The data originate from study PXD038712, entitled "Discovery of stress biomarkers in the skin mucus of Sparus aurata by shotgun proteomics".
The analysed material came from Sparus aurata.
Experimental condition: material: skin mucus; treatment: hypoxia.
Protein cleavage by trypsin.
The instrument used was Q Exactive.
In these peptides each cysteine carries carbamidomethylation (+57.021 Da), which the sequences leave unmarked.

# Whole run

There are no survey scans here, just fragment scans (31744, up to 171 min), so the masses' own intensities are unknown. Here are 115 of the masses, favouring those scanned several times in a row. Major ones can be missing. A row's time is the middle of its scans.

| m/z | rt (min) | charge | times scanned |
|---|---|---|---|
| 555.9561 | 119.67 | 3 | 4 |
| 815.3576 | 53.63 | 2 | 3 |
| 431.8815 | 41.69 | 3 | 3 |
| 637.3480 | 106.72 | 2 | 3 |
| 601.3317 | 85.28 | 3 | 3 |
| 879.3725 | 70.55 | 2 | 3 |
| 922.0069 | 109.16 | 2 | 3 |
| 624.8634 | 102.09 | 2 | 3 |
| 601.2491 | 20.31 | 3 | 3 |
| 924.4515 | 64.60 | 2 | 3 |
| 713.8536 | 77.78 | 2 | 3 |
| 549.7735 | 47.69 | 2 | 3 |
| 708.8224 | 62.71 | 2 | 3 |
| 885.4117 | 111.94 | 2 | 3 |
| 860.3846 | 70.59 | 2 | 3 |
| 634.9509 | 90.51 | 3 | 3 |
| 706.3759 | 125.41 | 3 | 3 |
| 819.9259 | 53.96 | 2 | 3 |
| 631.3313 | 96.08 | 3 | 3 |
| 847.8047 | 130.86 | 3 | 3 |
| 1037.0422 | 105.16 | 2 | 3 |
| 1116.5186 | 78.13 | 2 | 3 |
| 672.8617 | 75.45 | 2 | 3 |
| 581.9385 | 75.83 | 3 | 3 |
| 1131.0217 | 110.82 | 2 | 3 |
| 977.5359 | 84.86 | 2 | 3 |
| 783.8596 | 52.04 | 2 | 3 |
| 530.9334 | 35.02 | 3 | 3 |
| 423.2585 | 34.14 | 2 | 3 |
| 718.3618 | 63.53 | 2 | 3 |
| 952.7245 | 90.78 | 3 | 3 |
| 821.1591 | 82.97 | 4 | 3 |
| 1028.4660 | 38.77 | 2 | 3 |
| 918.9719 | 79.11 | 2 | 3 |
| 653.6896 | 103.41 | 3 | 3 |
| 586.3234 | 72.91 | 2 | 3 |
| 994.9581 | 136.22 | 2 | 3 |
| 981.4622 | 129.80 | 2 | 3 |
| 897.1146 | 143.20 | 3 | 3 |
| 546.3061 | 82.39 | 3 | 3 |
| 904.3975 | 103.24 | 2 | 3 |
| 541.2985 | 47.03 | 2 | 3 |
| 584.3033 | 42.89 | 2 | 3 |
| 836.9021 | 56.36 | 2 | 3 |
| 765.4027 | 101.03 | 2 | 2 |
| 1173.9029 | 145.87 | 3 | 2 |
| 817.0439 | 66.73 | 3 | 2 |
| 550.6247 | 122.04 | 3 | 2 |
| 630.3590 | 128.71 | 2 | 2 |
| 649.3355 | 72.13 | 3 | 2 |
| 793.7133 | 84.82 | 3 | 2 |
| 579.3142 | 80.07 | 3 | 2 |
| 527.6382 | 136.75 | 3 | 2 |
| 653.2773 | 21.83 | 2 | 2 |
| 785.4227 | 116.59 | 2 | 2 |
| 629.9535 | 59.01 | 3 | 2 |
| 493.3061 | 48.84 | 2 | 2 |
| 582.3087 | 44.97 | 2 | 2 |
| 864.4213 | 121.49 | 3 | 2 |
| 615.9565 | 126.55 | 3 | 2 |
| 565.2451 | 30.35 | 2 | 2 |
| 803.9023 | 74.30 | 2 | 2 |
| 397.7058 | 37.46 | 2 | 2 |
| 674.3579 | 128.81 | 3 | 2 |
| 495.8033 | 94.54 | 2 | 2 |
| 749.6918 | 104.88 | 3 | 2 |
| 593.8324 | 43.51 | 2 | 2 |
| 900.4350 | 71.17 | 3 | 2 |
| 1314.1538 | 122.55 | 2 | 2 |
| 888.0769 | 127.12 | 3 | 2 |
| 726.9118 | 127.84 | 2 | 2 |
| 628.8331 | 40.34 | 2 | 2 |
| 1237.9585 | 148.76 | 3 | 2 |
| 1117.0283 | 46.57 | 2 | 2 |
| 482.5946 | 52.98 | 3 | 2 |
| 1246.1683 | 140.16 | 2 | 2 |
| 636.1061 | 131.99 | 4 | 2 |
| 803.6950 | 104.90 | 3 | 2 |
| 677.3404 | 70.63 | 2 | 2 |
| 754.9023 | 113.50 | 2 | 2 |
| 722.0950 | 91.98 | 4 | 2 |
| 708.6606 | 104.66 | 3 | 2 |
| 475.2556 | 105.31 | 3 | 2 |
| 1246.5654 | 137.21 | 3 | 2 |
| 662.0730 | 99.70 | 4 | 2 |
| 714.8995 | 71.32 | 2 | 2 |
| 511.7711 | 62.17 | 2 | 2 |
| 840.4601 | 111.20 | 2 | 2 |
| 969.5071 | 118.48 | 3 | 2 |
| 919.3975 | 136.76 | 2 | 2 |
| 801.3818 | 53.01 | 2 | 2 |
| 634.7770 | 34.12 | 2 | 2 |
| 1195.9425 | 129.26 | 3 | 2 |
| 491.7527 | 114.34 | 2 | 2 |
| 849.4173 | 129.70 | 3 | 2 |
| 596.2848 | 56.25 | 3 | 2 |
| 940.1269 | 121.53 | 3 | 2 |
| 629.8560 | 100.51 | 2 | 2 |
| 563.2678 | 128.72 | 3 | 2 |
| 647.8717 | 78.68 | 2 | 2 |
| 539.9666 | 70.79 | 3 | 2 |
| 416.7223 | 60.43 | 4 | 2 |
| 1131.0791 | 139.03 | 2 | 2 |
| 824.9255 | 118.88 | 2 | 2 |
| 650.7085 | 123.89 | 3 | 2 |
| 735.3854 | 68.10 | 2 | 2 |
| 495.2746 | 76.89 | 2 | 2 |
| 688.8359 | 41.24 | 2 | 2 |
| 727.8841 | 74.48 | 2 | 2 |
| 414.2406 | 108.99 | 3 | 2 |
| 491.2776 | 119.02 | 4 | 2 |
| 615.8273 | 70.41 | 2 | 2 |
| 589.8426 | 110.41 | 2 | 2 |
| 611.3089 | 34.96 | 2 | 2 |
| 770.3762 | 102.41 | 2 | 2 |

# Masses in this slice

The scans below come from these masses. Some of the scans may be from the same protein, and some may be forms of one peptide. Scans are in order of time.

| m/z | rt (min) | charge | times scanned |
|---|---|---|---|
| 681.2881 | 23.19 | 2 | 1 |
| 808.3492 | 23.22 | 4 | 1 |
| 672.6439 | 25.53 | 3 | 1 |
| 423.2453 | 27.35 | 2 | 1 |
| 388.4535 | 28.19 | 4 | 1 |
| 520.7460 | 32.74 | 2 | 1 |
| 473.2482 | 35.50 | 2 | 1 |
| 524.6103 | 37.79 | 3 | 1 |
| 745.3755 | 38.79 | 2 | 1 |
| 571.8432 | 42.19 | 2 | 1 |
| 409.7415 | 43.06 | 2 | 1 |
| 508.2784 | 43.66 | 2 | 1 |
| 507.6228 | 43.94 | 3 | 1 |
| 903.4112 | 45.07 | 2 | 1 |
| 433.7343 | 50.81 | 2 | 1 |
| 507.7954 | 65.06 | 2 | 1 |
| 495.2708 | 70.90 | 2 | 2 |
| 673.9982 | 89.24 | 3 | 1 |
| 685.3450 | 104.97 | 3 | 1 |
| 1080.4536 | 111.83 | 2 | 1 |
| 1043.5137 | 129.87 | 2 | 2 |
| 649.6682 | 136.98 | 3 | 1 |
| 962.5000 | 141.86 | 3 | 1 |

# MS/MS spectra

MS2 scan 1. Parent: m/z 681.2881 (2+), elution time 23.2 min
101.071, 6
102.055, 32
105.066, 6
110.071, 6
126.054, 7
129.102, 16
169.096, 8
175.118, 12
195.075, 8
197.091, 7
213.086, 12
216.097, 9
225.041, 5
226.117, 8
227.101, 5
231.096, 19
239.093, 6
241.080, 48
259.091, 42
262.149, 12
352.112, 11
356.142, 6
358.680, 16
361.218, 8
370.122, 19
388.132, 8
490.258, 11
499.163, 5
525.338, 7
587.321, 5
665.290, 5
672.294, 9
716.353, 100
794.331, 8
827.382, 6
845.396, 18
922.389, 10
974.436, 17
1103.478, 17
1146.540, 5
What each peak is: y1 = 175.118, y2 = 262.149, y3 = 361.218, y4 = 490.258, y6 = 716.353, y6++ = 358.680, y7 = 845.396, y8 = 974.436, y9 = 1103.478, b2 = 259.091, b3 = 388.132, y7-H2O = 827.382, b2-H2O = 241.080, b3-H2O = 370.122, b4-H2O = 499.163, a1 = 102.055, a2 = 231.096, int(EP) = 227.101, int(EEP) = 356.142
Potential peptides:
1. EEEEEPEEVSR: 99%
Protein: M-phase phosphoprotein 6 (mphosph6, A0A671TJ16)

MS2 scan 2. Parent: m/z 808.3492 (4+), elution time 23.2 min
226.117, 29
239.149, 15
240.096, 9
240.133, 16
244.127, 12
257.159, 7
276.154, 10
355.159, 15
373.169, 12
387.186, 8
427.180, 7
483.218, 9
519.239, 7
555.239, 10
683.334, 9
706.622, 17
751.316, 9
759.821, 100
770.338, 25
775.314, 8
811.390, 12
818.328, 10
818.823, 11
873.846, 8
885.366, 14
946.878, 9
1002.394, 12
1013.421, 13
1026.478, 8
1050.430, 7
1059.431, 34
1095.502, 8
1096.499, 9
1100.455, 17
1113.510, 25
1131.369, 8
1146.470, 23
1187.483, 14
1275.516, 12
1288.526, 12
What each peak is: y2 = 276.154, y4 = 519.239, y7 = 770.338, y8 = 885.366, y10 = 1013.421, y11 = 1100.455, y12 = 1187.483, y13 = 1288.526, y16++ = 818.328, y18++ = 946.878, y20++ = 1059.431, y20+++ = 706.622, y22++ = 1146.470, b2 = 257.159, b6 = 683.334, b7 = 811.390, b9 = 1026.478, b10 = 1113.510, y3-NH3 = 387.186, y17-NH3++ = 873.846, y19-NH3++ = 1002.394, y20-H2O++ = 1050.430, b2-H2O = 239.149, b2-NH3 = 240.133, b10-H2O = 1095.502, int(QP) = 226.117, int(QPE) = 355.159, int(PEAE) = 427.180, int(PQEQ) = 483.218, int(PEAEQ) = 555.239, y16++ 13C = 818.823, b10-H2O 13C = 1096.499
Potential peptides:
1. KQPEAEQQSSPQEQSMETSSGADGGHDQEK: 99%
Protein: tRNA (adenine(58)-N(1))-methyltransferase non-catalytic subunit TRM6 (TRMT6, A0A671U5F9)

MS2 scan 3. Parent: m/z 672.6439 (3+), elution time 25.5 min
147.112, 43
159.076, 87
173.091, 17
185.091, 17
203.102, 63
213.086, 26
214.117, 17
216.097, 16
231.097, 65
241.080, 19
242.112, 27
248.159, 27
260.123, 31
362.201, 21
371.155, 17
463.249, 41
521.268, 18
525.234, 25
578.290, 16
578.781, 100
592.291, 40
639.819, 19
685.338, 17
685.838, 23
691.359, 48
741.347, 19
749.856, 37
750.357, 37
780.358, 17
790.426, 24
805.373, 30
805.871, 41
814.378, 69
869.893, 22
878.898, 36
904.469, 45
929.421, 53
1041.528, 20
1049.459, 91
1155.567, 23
What each peak is: y1 = 147.112, y2 = 248.159, y3 = 362.201, y4 = 463.249, y5 = 592.291, y6 = 691.359, y7 = 790.426, y8 = 904.469, y9 = 1041.528, y9++ = 521.268, y10 = 1155.567, y10++ = 578.290, y12++ = 685.338, y13++ = 749.856, y14++ = 814.378, y15++ = 878.898, y16++ = 929.421, b2 = 159.076, b3 = 260.123, y3-NH3++ = 173.091, y13-NH3++ = 741.347, y14-H2O++ = 805.373, y14-NH3++ = 805.871, y15-H2O++ = 869.893, b3-H2O = 242.112, b4-H2O = 371.155, int(TE-CO) = 203.102, int(TE-H2O) = 213.086, int(VN) = 214.117, int(TN) = 216.097, int(TE) = 231.097, y12++ 13C = 685.838, y13++ 13C = 750.357
Potential peptides:
1. SATEEEDVNHNVVETNTK: 99%
Protein: M-phase phosphoprotein 6 (mphosph6, A0A671TJ16)

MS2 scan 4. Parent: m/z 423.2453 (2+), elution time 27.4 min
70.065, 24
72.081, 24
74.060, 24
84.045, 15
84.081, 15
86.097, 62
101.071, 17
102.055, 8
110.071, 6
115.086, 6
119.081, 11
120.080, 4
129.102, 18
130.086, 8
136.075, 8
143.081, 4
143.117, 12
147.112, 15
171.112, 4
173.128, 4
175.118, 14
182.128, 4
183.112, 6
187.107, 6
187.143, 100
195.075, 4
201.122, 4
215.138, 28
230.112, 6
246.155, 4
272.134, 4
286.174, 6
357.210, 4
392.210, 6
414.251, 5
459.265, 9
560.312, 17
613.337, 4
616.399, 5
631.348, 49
What each peak is: y1 = 175.118, y4 = 459.265, y5 = 560.312, y6 = 631.348, b2 = 215.138, b3 = 286.174, y2-NH3 = 272.134, y6-H2O = 613.337, a1 = 74.060, a2 = 187.143, int(GL-CO) = 143.117, int(GL) = 171.112, int(ATG) = 230.112, imm L/I = 86.097
Potential peptides:
1. TLATGLNR: 99%
Protein: Plectin b (LOC115567390, A0A671WSJ2)

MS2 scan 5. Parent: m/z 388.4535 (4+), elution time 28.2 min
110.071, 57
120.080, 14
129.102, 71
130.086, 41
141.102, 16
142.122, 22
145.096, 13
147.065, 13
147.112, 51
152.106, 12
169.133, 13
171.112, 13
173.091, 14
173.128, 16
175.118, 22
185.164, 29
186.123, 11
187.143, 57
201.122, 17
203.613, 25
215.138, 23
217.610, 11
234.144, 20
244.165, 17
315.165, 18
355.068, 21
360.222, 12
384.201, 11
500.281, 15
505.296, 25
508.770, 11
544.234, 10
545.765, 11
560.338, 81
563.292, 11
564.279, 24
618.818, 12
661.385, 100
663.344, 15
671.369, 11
What each peak is: y1 = 147.112, y9++ = 508.770, b4++ = 217.610, y1-H2O = 129.102, y1-NH3 = 130.086, y11-H2O++ = 618.818, a2 = 141.102, p-NH3++++ = 384.201, imm H = 110.071
Potential peptides:
1. PAQHTAEVGRELDK: 60%
2. anything else: 40%
Protein: Plectin b (LOC115567390, A0A671WSJ2), if the peptide is right

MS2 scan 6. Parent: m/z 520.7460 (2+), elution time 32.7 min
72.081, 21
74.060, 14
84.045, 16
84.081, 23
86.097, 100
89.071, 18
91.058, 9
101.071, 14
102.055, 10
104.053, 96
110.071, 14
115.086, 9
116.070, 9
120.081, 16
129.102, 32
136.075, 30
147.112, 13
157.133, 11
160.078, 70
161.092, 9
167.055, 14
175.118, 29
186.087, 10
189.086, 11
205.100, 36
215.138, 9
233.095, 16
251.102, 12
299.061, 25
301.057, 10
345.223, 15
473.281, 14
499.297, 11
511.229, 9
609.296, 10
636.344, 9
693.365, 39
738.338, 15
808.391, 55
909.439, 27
What each peak is: y1 = 175.118, y3 = 345.223, y4 = 473.281, y5 = 636.344, y6 = 693.365, y7 = 808.391, y8 = 909.439, b2 = 233.095, a2 = 205.100, int(QG) = 186.087, imm T = 74.060, imm Q-NH3 = 84.045, imm L/I = 86.097, imm Q = 101.071, imm M = 104.053, imm Y = 136.075
Potential peptides:
1. MTDGYQGIR: 99%
Protein: Plectin b (LOC115567390, A0A671WSJ2)

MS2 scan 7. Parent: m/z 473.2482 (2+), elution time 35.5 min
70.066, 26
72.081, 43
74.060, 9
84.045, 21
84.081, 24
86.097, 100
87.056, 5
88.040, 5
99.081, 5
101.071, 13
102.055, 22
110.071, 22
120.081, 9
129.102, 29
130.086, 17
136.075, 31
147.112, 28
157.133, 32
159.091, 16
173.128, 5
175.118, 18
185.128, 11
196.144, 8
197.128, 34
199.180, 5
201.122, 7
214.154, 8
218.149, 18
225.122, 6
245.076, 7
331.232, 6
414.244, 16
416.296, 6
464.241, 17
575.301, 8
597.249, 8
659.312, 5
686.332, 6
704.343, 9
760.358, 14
What each peak is: y1 = 147.112, y2 = 218.149, y3 = 331.232, y5 = 575.301, y6 = 704.343, y1-H2O = 129.102, y1-NH3 = 130.086, y2-NH3 = 201.122, y6-H2O = 686.332, b2-NH3 = 225.122, b5-H2O = 597.249, a1 = 101.071, a2 = 214.154, p-H2O++ = 464.241, imm E-H2O = 84.045, imm K-NH3 = 84.081, imm L/I = 86.097, imm D = 88.040, imm E = 102.055
Potential peptides:
1. QLEDELAK: 98%
Protein: Plectin b (LOC115567390, A0A671WSJ2)

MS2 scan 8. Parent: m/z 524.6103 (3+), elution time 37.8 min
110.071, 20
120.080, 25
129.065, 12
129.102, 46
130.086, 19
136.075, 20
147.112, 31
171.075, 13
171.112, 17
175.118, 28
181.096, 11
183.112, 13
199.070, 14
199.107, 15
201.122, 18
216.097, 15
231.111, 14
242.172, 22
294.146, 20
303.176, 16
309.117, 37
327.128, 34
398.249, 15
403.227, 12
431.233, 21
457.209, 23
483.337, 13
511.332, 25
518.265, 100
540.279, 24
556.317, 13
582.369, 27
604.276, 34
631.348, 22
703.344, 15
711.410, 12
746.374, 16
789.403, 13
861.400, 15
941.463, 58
What each peak is: y1 = 175.118, y2 = 303.176, y3 = 431.233, y4 = 518.265, y5 = 631.348, y6 = 746.374, y7 = 861.400, b3 = 398.249, b4 = 511.332, b5 = 582.369, b6 = 711.410, b8 = 941.463, a4 = 483.337
Potential peptides:
1. LRQIAEDDLSQQR: 99%
Protein: Plectin b (LOC115567390, A0A671WSJ2)

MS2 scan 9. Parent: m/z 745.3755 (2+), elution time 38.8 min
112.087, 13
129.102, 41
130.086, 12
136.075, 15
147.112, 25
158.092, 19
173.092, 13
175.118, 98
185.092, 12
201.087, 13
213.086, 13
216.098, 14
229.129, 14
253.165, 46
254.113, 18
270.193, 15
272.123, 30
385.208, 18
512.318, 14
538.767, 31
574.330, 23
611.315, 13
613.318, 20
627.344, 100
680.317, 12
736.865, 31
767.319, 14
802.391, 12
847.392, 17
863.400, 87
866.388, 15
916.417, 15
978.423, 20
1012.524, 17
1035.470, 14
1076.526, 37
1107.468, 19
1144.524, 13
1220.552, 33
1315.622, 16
What each peak is: y1 = 175.118, y6 = 574.330, y8 = 863.400, y9 = 978.423, y10 = 1107.468, y11 = 1220.552, b2 = 270.193, b4 = 512.318, b5 = 627.344, b7 = 916.417, b12 = 1315.622, y1-NH3 = 158.092, y2-NH3 = 229.129, y12-NH3++ = 680.317, b2-NH3 = 253.165, p-NH3++ = 736.865, int(EA-CO) = 173.092, int(EA) = 201.087, imm R-NH3 = 112.087
Potential peptides:
1. LRIEDCEAGTVAR: 99%
Protein: Plectin b (LOC115567390, A0A671WSJ2)

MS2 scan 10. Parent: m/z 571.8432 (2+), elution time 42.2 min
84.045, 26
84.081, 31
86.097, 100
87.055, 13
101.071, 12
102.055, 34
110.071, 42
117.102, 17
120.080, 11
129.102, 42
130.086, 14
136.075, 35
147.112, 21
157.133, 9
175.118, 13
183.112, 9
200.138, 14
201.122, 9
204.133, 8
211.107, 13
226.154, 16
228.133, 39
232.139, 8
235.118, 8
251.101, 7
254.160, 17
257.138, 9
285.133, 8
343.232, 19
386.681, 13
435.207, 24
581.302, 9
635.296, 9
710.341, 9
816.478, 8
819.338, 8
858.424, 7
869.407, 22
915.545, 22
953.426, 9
What each peak is: y1 = 147.112, y7 = 816.478, y8 = 915.545, b2 = 228.133, y1-H2O = 129.102, y1-NH3 = 130.086, b2-NH3 = 211.107, a2 = 200.138, imm E-H2O = 84.045, imm K-NH3 = 84.081, imm L/I = 86.097, imm Q = 101.071, imm E = 102.055
Potential peptides:
1. VQVELEGLKK: 90%
Protein: Plectin b (LOC115567390, A0A671WSJ2)

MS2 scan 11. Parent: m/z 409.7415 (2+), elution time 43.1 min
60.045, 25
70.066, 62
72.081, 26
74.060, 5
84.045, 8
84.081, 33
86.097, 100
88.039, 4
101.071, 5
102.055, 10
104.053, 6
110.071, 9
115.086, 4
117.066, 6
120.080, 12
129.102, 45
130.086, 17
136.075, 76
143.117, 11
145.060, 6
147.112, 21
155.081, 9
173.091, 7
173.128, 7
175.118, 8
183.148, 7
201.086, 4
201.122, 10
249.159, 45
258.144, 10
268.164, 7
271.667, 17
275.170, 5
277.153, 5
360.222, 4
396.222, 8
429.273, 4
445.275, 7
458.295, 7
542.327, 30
What each peak is: y1 = 147.112, y2 = 275.170, y4 = 445.275, y5 = 542.327, y5++ = 271.667, b2 = 277.153, y1-H2O = 129.102, y1-NH3 = 130.086, y2-NH3 = 258.144, a2 = 249.159, int(PG) = 155.081, int(LPG) = 268.164, int(PGLQ) = 396.222, imm P = 70.066, imm Q-NH3 = 84.045, imm K-NH3 = 84.081, imm L/I = 86.097, imm Q = 101.071, imm Y = 136.075
Potential peptides:
1. YLPGLQK: 95%
Protein: Carboxypeptidase (ctsa, A0A671V0U9)

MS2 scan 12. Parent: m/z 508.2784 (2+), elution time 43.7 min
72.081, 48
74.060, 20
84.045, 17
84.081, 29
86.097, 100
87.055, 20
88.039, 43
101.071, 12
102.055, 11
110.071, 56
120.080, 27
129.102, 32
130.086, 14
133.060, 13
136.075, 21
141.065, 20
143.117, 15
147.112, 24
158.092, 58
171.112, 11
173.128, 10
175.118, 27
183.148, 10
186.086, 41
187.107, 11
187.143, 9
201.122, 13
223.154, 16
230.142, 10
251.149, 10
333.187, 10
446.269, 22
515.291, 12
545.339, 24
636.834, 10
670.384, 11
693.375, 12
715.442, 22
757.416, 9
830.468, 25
What each peak is: y1 = 175.118, y3 = 333.187, y4 = 446.269, y5 = 545.339, y7 = 715.442, y8 = 830.468, b2 = 186.086, a1 = 87.055, a2 = 158.092, int(GL-CO) = 143.117, int(GL) = 171.112, imm V = 72.081, imm L/I = 86.097, imm D = 88.039
Potential peptides:
1. NADGLVIASR: 99%
Protein: tRNA (adenine(58)-N(1))-methyltransferase non-catalytic subunit TRM6 (TRMT6, A0A671U5F9)

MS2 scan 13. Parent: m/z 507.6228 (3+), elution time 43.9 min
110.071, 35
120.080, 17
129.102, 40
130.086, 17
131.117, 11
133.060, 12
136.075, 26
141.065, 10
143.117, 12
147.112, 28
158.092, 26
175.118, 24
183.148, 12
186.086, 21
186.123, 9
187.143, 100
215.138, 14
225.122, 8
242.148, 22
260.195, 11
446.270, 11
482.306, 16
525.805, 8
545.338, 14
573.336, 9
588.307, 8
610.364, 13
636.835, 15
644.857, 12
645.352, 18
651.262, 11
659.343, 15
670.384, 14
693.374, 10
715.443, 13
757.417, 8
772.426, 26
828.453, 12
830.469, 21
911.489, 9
What each peak is: y1 = 147.112, y2 = 260.195, y5 = 573.336, y9++ = 525.805, b2 = 215.138, y1-H2O = 129.102, y1-NH3 = 130.086, y11-NH3++ = 645.352, a2 = 187.143, imm H = 110.071
Potential peptides:
1. TIQQHQLVNQALK: 90%
Protein: BolA-like protein 3 (BOLA3, A0A671XKL8)
Probable second peptide in the scan: NADGLVIASR (2+, m/z 508.28): y1 = 175.118, b2 = 186.086, y4 = 446.270, y5 = 545.338, y7 = 715.443, y8 = 830.469

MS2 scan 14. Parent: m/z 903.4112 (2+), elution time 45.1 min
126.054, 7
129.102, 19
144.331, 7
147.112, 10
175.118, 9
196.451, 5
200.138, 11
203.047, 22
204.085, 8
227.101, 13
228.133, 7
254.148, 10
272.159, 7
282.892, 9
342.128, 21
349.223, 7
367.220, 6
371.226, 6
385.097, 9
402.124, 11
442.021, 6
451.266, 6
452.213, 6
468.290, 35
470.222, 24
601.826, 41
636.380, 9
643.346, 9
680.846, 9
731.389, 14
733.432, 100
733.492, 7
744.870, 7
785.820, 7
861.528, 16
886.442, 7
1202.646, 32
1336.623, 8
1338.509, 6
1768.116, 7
What each peak is: y1 = 175.118, y4 = 468.290, y6 = 636.380, y7 = 733.432, y8 = 861.528, y11 = 1202.646, y11++ = 601.826, y14++ = 744.870, b1 = 203.047, b12 = 1338.509, y4-NH3 = 451.266, int(PE) = 227.101, int(DPE) = 342.128, int(DNGD) = 402.124, int(PEDK) = 470.222
Potential peptides:
1. [Acetyl]-CDNGDPEDKPPAPPVR: 99%
Protein: non-specific serine/threonine protein kinase (pak2b, A0A671UU72)

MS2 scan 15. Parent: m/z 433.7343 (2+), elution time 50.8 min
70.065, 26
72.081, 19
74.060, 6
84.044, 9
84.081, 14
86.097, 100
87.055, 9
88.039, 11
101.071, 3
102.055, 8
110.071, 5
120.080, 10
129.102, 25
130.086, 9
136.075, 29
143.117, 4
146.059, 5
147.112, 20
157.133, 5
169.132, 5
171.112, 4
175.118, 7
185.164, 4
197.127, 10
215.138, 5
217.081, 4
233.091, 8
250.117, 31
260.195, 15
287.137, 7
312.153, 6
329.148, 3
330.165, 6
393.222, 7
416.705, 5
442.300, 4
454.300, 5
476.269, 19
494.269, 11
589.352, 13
What each peak is: y1 = 147.112, y2 = 260.195, y4 = 476.269, y5 = 589.352, y1-H2O = 129.102, y1-NH3 = 130.086, a1 = 87.055, a2 = 250.117, int(SE) = 217.081, int(LSE-H2O) = 312.153, int(LSE) = 330.165, imm E-H2O = 84.044, imm K-NH3 = 84.081, imm L/I = 86.097, imm E = 102.055, imm Y = 136.075
Potential peptides:
1. NYLSEIK: 99%
Protein: Plectin b (LOC115567390, A0A671WSJ2)

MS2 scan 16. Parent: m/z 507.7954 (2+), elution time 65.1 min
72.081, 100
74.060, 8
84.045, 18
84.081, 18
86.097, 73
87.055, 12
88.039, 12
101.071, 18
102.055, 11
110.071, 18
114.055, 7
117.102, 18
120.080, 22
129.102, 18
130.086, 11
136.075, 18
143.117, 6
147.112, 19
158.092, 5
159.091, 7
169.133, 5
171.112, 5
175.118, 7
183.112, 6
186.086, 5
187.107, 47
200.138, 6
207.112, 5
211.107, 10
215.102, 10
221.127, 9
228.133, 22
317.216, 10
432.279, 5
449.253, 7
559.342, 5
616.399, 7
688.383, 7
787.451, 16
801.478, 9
Against scan 10, this peptide measures about 128.10 Da lighter. The peaks in common include that scan's b2 and y1. Moved by the same mass: that scan's y7 to 688.383 (y6 here), y8 to 787.451 (y7 here).
What each peak is: y1 = 147.112, y3 = 317.216, y5 = 559.342, y6 = 688.383, y7 = 787.451, b2 = 228.133, y1-H2O = 129.102, y1-NH3 = 130.086, y8-H2O++ = 449.253, b2-NH3 = 211.107, a2 = 200.138, int(GL-CO) = 143.117, int(GL) = 171.112, imm V = 72.081, imm E-H2O = 84.045, imm K-NH3 = 84.081, imm L/I = 86.097, imm Q = 101.071, imm E = 102.055
Potential peptides:
1. VQVELEGLK: 99%
Protein: Plectin b (LOC115567390, A0A671WSJ2)

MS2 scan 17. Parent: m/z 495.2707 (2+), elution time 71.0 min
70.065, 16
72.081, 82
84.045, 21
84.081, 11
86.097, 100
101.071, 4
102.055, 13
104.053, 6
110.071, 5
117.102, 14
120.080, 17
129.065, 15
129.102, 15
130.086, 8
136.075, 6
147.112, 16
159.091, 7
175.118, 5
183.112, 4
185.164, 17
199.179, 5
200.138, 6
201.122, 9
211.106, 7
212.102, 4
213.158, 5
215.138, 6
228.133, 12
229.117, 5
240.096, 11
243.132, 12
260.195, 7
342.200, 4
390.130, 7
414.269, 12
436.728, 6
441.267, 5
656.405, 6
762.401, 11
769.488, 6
What each peak is: y1 = 147.112, y2 = 260.195, y6 = 762.401, b2 = 228.133, y1-H2O = 129.102, y1-NH3 = 130.086, y7-H2O++ = 436.728, b2-NH3 = 211.106, a2 = 200.138, int(EL-CO) = 215.138, int(EL) = 243.132, int(MEE) = 390.130, imm V = 72.081, imm E-H2O = 84.045, imm K-NH3 = 84.081, imm L/I = 86.097, imm Q = 101.071, imm E = 102.055, imm M = 104.053
Potential peptides:
1. VQMEELLK: 90%
Protein: Plectin b (LOC115567390, A0A671WSJ2)

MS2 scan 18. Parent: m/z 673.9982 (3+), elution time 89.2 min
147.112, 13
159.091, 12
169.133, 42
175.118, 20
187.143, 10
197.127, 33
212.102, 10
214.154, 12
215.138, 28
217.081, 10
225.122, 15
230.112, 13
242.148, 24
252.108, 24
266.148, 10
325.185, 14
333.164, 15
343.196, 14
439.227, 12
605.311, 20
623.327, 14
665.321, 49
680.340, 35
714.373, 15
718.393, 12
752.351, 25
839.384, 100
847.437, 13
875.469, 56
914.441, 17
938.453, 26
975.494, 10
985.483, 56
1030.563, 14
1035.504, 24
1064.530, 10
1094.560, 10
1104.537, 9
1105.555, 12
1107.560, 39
What each peak is: y1 = 175.118, y3 = 439.227, y5 = 665.321, y5++ = 333.164, y6 = 752.351, y7 = 839.384, y8 = 938.453, y9 = 1035.504, b5 = 623.327, b8 = 914.441, b9 = 985.483, b5-H2O = 605.311, b10-H2O = 1064.530, int(PV-CO) = 169.133, int(PV) = 197.127, int(GAPV) = 325.185, imm W = 159.091
Potential peptides:
1. LWSHVYAGAPVSSPEYTR: 90%
Protein: Ubiquitin-conjugating enzyme E2 K (UBE2K, A0A671X7D8)

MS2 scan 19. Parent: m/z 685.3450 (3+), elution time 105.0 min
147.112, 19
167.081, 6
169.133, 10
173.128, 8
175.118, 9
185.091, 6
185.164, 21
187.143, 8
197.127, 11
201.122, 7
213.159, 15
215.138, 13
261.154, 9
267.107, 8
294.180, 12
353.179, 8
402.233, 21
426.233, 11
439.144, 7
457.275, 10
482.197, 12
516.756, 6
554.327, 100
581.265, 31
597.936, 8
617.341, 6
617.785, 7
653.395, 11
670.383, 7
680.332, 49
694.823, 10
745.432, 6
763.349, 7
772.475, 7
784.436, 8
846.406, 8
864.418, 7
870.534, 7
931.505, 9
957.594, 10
What each peak is: y1 = 147.112, y2 = 261.154, y4 = 457.275, y5 = 554.327, y6 = 653.395, y7 = 784.436, y8 = 931.505, b5 = 482.197, b6 = 581.265, b7 = 680.332, b9 = 864.418, b9-H2O = 846.406, int(PS-H2O) = 167.081, int(VP-CO) = 169.133, int(PS) = 185.091, int(VP) = 197.127, int(HE) = 267.107, int(VPP) = 294.180, int(CFM) = 439.144
Potential peptides:
1. SGHEAVVPSVCFMVPPVNK: 99%
Protein: Plectin b (LOC115567390, A0A671WSJ2)

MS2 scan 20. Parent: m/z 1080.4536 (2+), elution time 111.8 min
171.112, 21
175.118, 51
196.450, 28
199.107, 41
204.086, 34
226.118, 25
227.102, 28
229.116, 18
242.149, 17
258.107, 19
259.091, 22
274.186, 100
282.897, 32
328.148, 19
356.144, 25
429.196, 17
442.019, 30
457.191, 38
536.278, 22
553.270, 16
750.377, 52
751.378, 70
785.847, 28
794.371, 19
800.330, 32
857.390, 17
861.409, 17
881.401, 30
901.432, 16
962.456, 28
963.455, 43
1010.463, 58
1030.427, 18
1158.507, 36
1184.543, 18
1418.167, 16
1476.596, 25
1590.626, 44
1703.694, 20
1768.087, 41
What each peak is: none
Potential peptides: unassigned

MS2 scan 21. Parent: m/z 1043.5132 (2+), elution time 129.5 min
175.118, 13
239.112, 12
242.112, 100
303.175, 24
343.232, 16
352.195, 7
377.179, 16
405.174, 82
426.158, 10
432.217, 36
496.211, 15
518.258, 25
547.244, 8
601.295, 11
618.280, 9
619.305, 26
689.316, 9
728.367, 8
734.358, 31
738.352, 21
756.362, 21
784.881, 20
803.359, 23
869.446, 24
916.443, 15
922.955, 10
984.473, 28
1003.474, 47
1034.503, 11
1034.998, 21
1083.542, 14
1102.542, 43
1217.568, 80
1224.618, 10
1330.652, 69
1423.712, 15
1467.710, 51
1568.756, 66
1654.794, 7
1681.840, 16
What each peak is: none
Potential peptides: unassigned

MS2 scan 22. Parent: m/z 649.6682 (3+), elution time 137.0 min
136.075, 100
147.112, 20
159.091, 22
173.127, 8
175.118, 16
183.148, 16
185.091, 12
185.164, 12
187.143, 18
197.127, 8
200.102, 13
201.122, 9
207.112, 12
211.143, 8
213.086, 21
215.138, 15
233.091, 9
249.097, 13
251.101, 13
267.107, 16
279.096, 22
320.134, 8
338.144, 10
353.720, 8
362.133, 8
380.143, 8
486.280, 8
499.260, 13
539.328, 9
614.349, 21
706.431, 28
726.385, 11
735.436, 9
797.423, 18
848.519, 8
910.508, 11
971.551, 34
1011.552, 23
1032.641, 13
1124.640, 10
What each peak is: y1 = 147.112, y5 = 499.260, y7 = 726.385, y8 = 797.423, y9 = 910.508, y10 = 1011.552, y11 = 1124.640, b2 = 279.096, b3 = 380.143, b3-H2O = 362.133, a2 = 251.101, int(TL-CO) = 187.143, int(TL-H2O) = 197.127, int(AQ) = 200.102, int(TL) = 215.138, imm Y = 136.075
Potential peptides:
1. YDTLAQMLTLANIHAGSK: 90%
Protein: tRNA (adenine(58)-N(1))-methyltransferase non-catalytic subunit TRM6 (TRMT6, A0A671U5F9)

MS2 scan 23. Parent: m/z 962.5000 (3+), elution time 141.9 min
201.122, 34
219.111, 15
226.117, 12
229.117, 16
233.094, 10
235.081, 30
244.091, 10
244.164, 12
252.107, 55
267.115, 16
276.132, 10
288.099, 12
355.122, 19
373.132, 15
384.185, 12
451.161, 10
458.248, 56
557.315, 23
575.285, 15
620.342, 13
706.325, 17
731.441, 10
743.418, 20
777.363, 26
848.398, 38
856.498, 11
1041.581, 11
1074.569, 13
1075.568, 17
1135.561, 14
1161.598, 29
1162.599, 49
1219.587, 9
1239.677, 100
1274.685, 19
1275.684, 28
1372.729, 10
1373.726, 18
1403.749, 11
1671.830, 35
What each peak is: y3 = 458.248, y4 = 557.315, y6 = 743.418, y7 = 856.498, y9 = 1041.581, y11 = 1239.677, y11++ = 620.342, b2 = 233.094, b12 = 1219.587, y22-NH3++ = 1161.598, int(PTGQ) = 384.185
Potential peptides:
1. TMVNTITGSTNVGEQLPTGQLSVVPWR: 90%
Protein: AP-3 complex subunit mu-2 (AP3M2, A0A671Y9B6)

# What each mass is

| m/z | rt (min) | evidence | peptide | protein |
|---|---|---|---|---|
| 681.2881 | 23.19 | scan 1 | EEEEEPEEVSR | mphosph6 |
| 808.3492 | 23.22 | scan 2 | KQPEAEQQSSPQEQSMETSSGADGGHDQEK | TRMT6 |
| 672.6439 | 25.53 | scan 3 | SATEEEDVNHNVVETNTK | mphosph6 |
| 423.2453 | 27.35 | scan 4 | TLATGLNR | Plectin b (A0A671WSJ2) |
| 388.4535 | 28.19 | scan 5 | PAQHTAEVGRELDK (uncertain) | Plectin b (A0A671WSJ2), if the peptide is right |
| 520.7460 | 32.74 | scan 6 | MTDGYQGIR | Plectin b (A0A671WSJ2) |
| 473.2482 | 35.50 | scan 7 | QLEDELAK | Plectin b (A0A671WSJ2) |
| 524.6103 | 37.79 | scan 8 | LRQIAEDDLSQQR | Plectin b (A0A671WSJ2) |
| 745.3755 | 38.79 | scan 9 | LRIEDCEAGTVAR | Plectin b (A0A671WSJ2) |
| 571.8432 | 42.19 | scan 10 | VQVELEGLKK | Plectin b (A0A671WSJ2) |
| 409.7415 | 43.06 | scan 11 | YLPGLQK | ctsa |
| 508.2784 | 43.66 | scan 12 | NADGLVIASR | TRMT6 |
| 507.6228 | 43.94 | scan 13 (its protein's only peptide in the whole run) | TIQQHQLVNQALK | BOLA3 (rests on one peptide) |
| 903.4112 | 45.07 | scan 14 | [Acetyl]-CDNGDPEDKPPAPPVR | pak2b |
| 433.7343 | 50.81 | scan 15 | NYLSEIK | Plectin b (A0A671WSJ2) |
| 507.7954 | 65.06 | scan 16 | VQVELEGLK | Plectin b (A0A671WSJ2) |
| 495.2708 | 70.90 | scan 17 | VQMEELLK | Plectin b (A0A671WSJ2) |
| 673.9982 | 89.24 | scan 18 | LWSHVYAGAPVSSPEYTR | UBE2K |
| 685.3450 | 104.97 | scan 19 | SGHEAVVPSVCFMVPPVNK | Plectin b (A0A671WSJ2) |
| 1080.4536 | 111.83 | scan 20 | unknown | - |
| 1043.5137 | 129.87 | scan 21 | unknown | - |
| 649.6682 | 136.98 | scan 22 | YDTLAQMLTLANIHAGSK | TRMT6 |
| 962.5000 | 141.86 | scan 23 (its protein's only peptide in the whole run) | TMVNTITGSTNVGEQLPTGQLSVVPWR | AP3M2 (rests on one peptide) |

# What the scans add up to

- Scans 1 and 3: 2 peptides of M-phase phosphoprotein 6 (mphosph6, A0A671TJ16). These scans cover residues 94-104 and 136-153 of its 161 residues.
- Scans 2, 12 and 22: 3 peptides of tRNA (adenine(58)-N(1))-methyltransferase non-catalytic subunit TRM6 (TRMT6, A0A671U5F9). These scans cover residues 178-195, 286-315 and 351-360 of its 470 residues.
- Scans 4, 6, 7, 8, 9, 10, 15, 16, 17 and 19: 10 peptides of Plectin b (LOC115567390, A0A671WSJ2). These scans cover residues 224-232, 814-821, 880-898, 1038-1044, 1048-1060, 1083-1092, 1806-1813, 2280-2287 and 2338-2350 of its 4581 residues. Scan 5 may belong here too.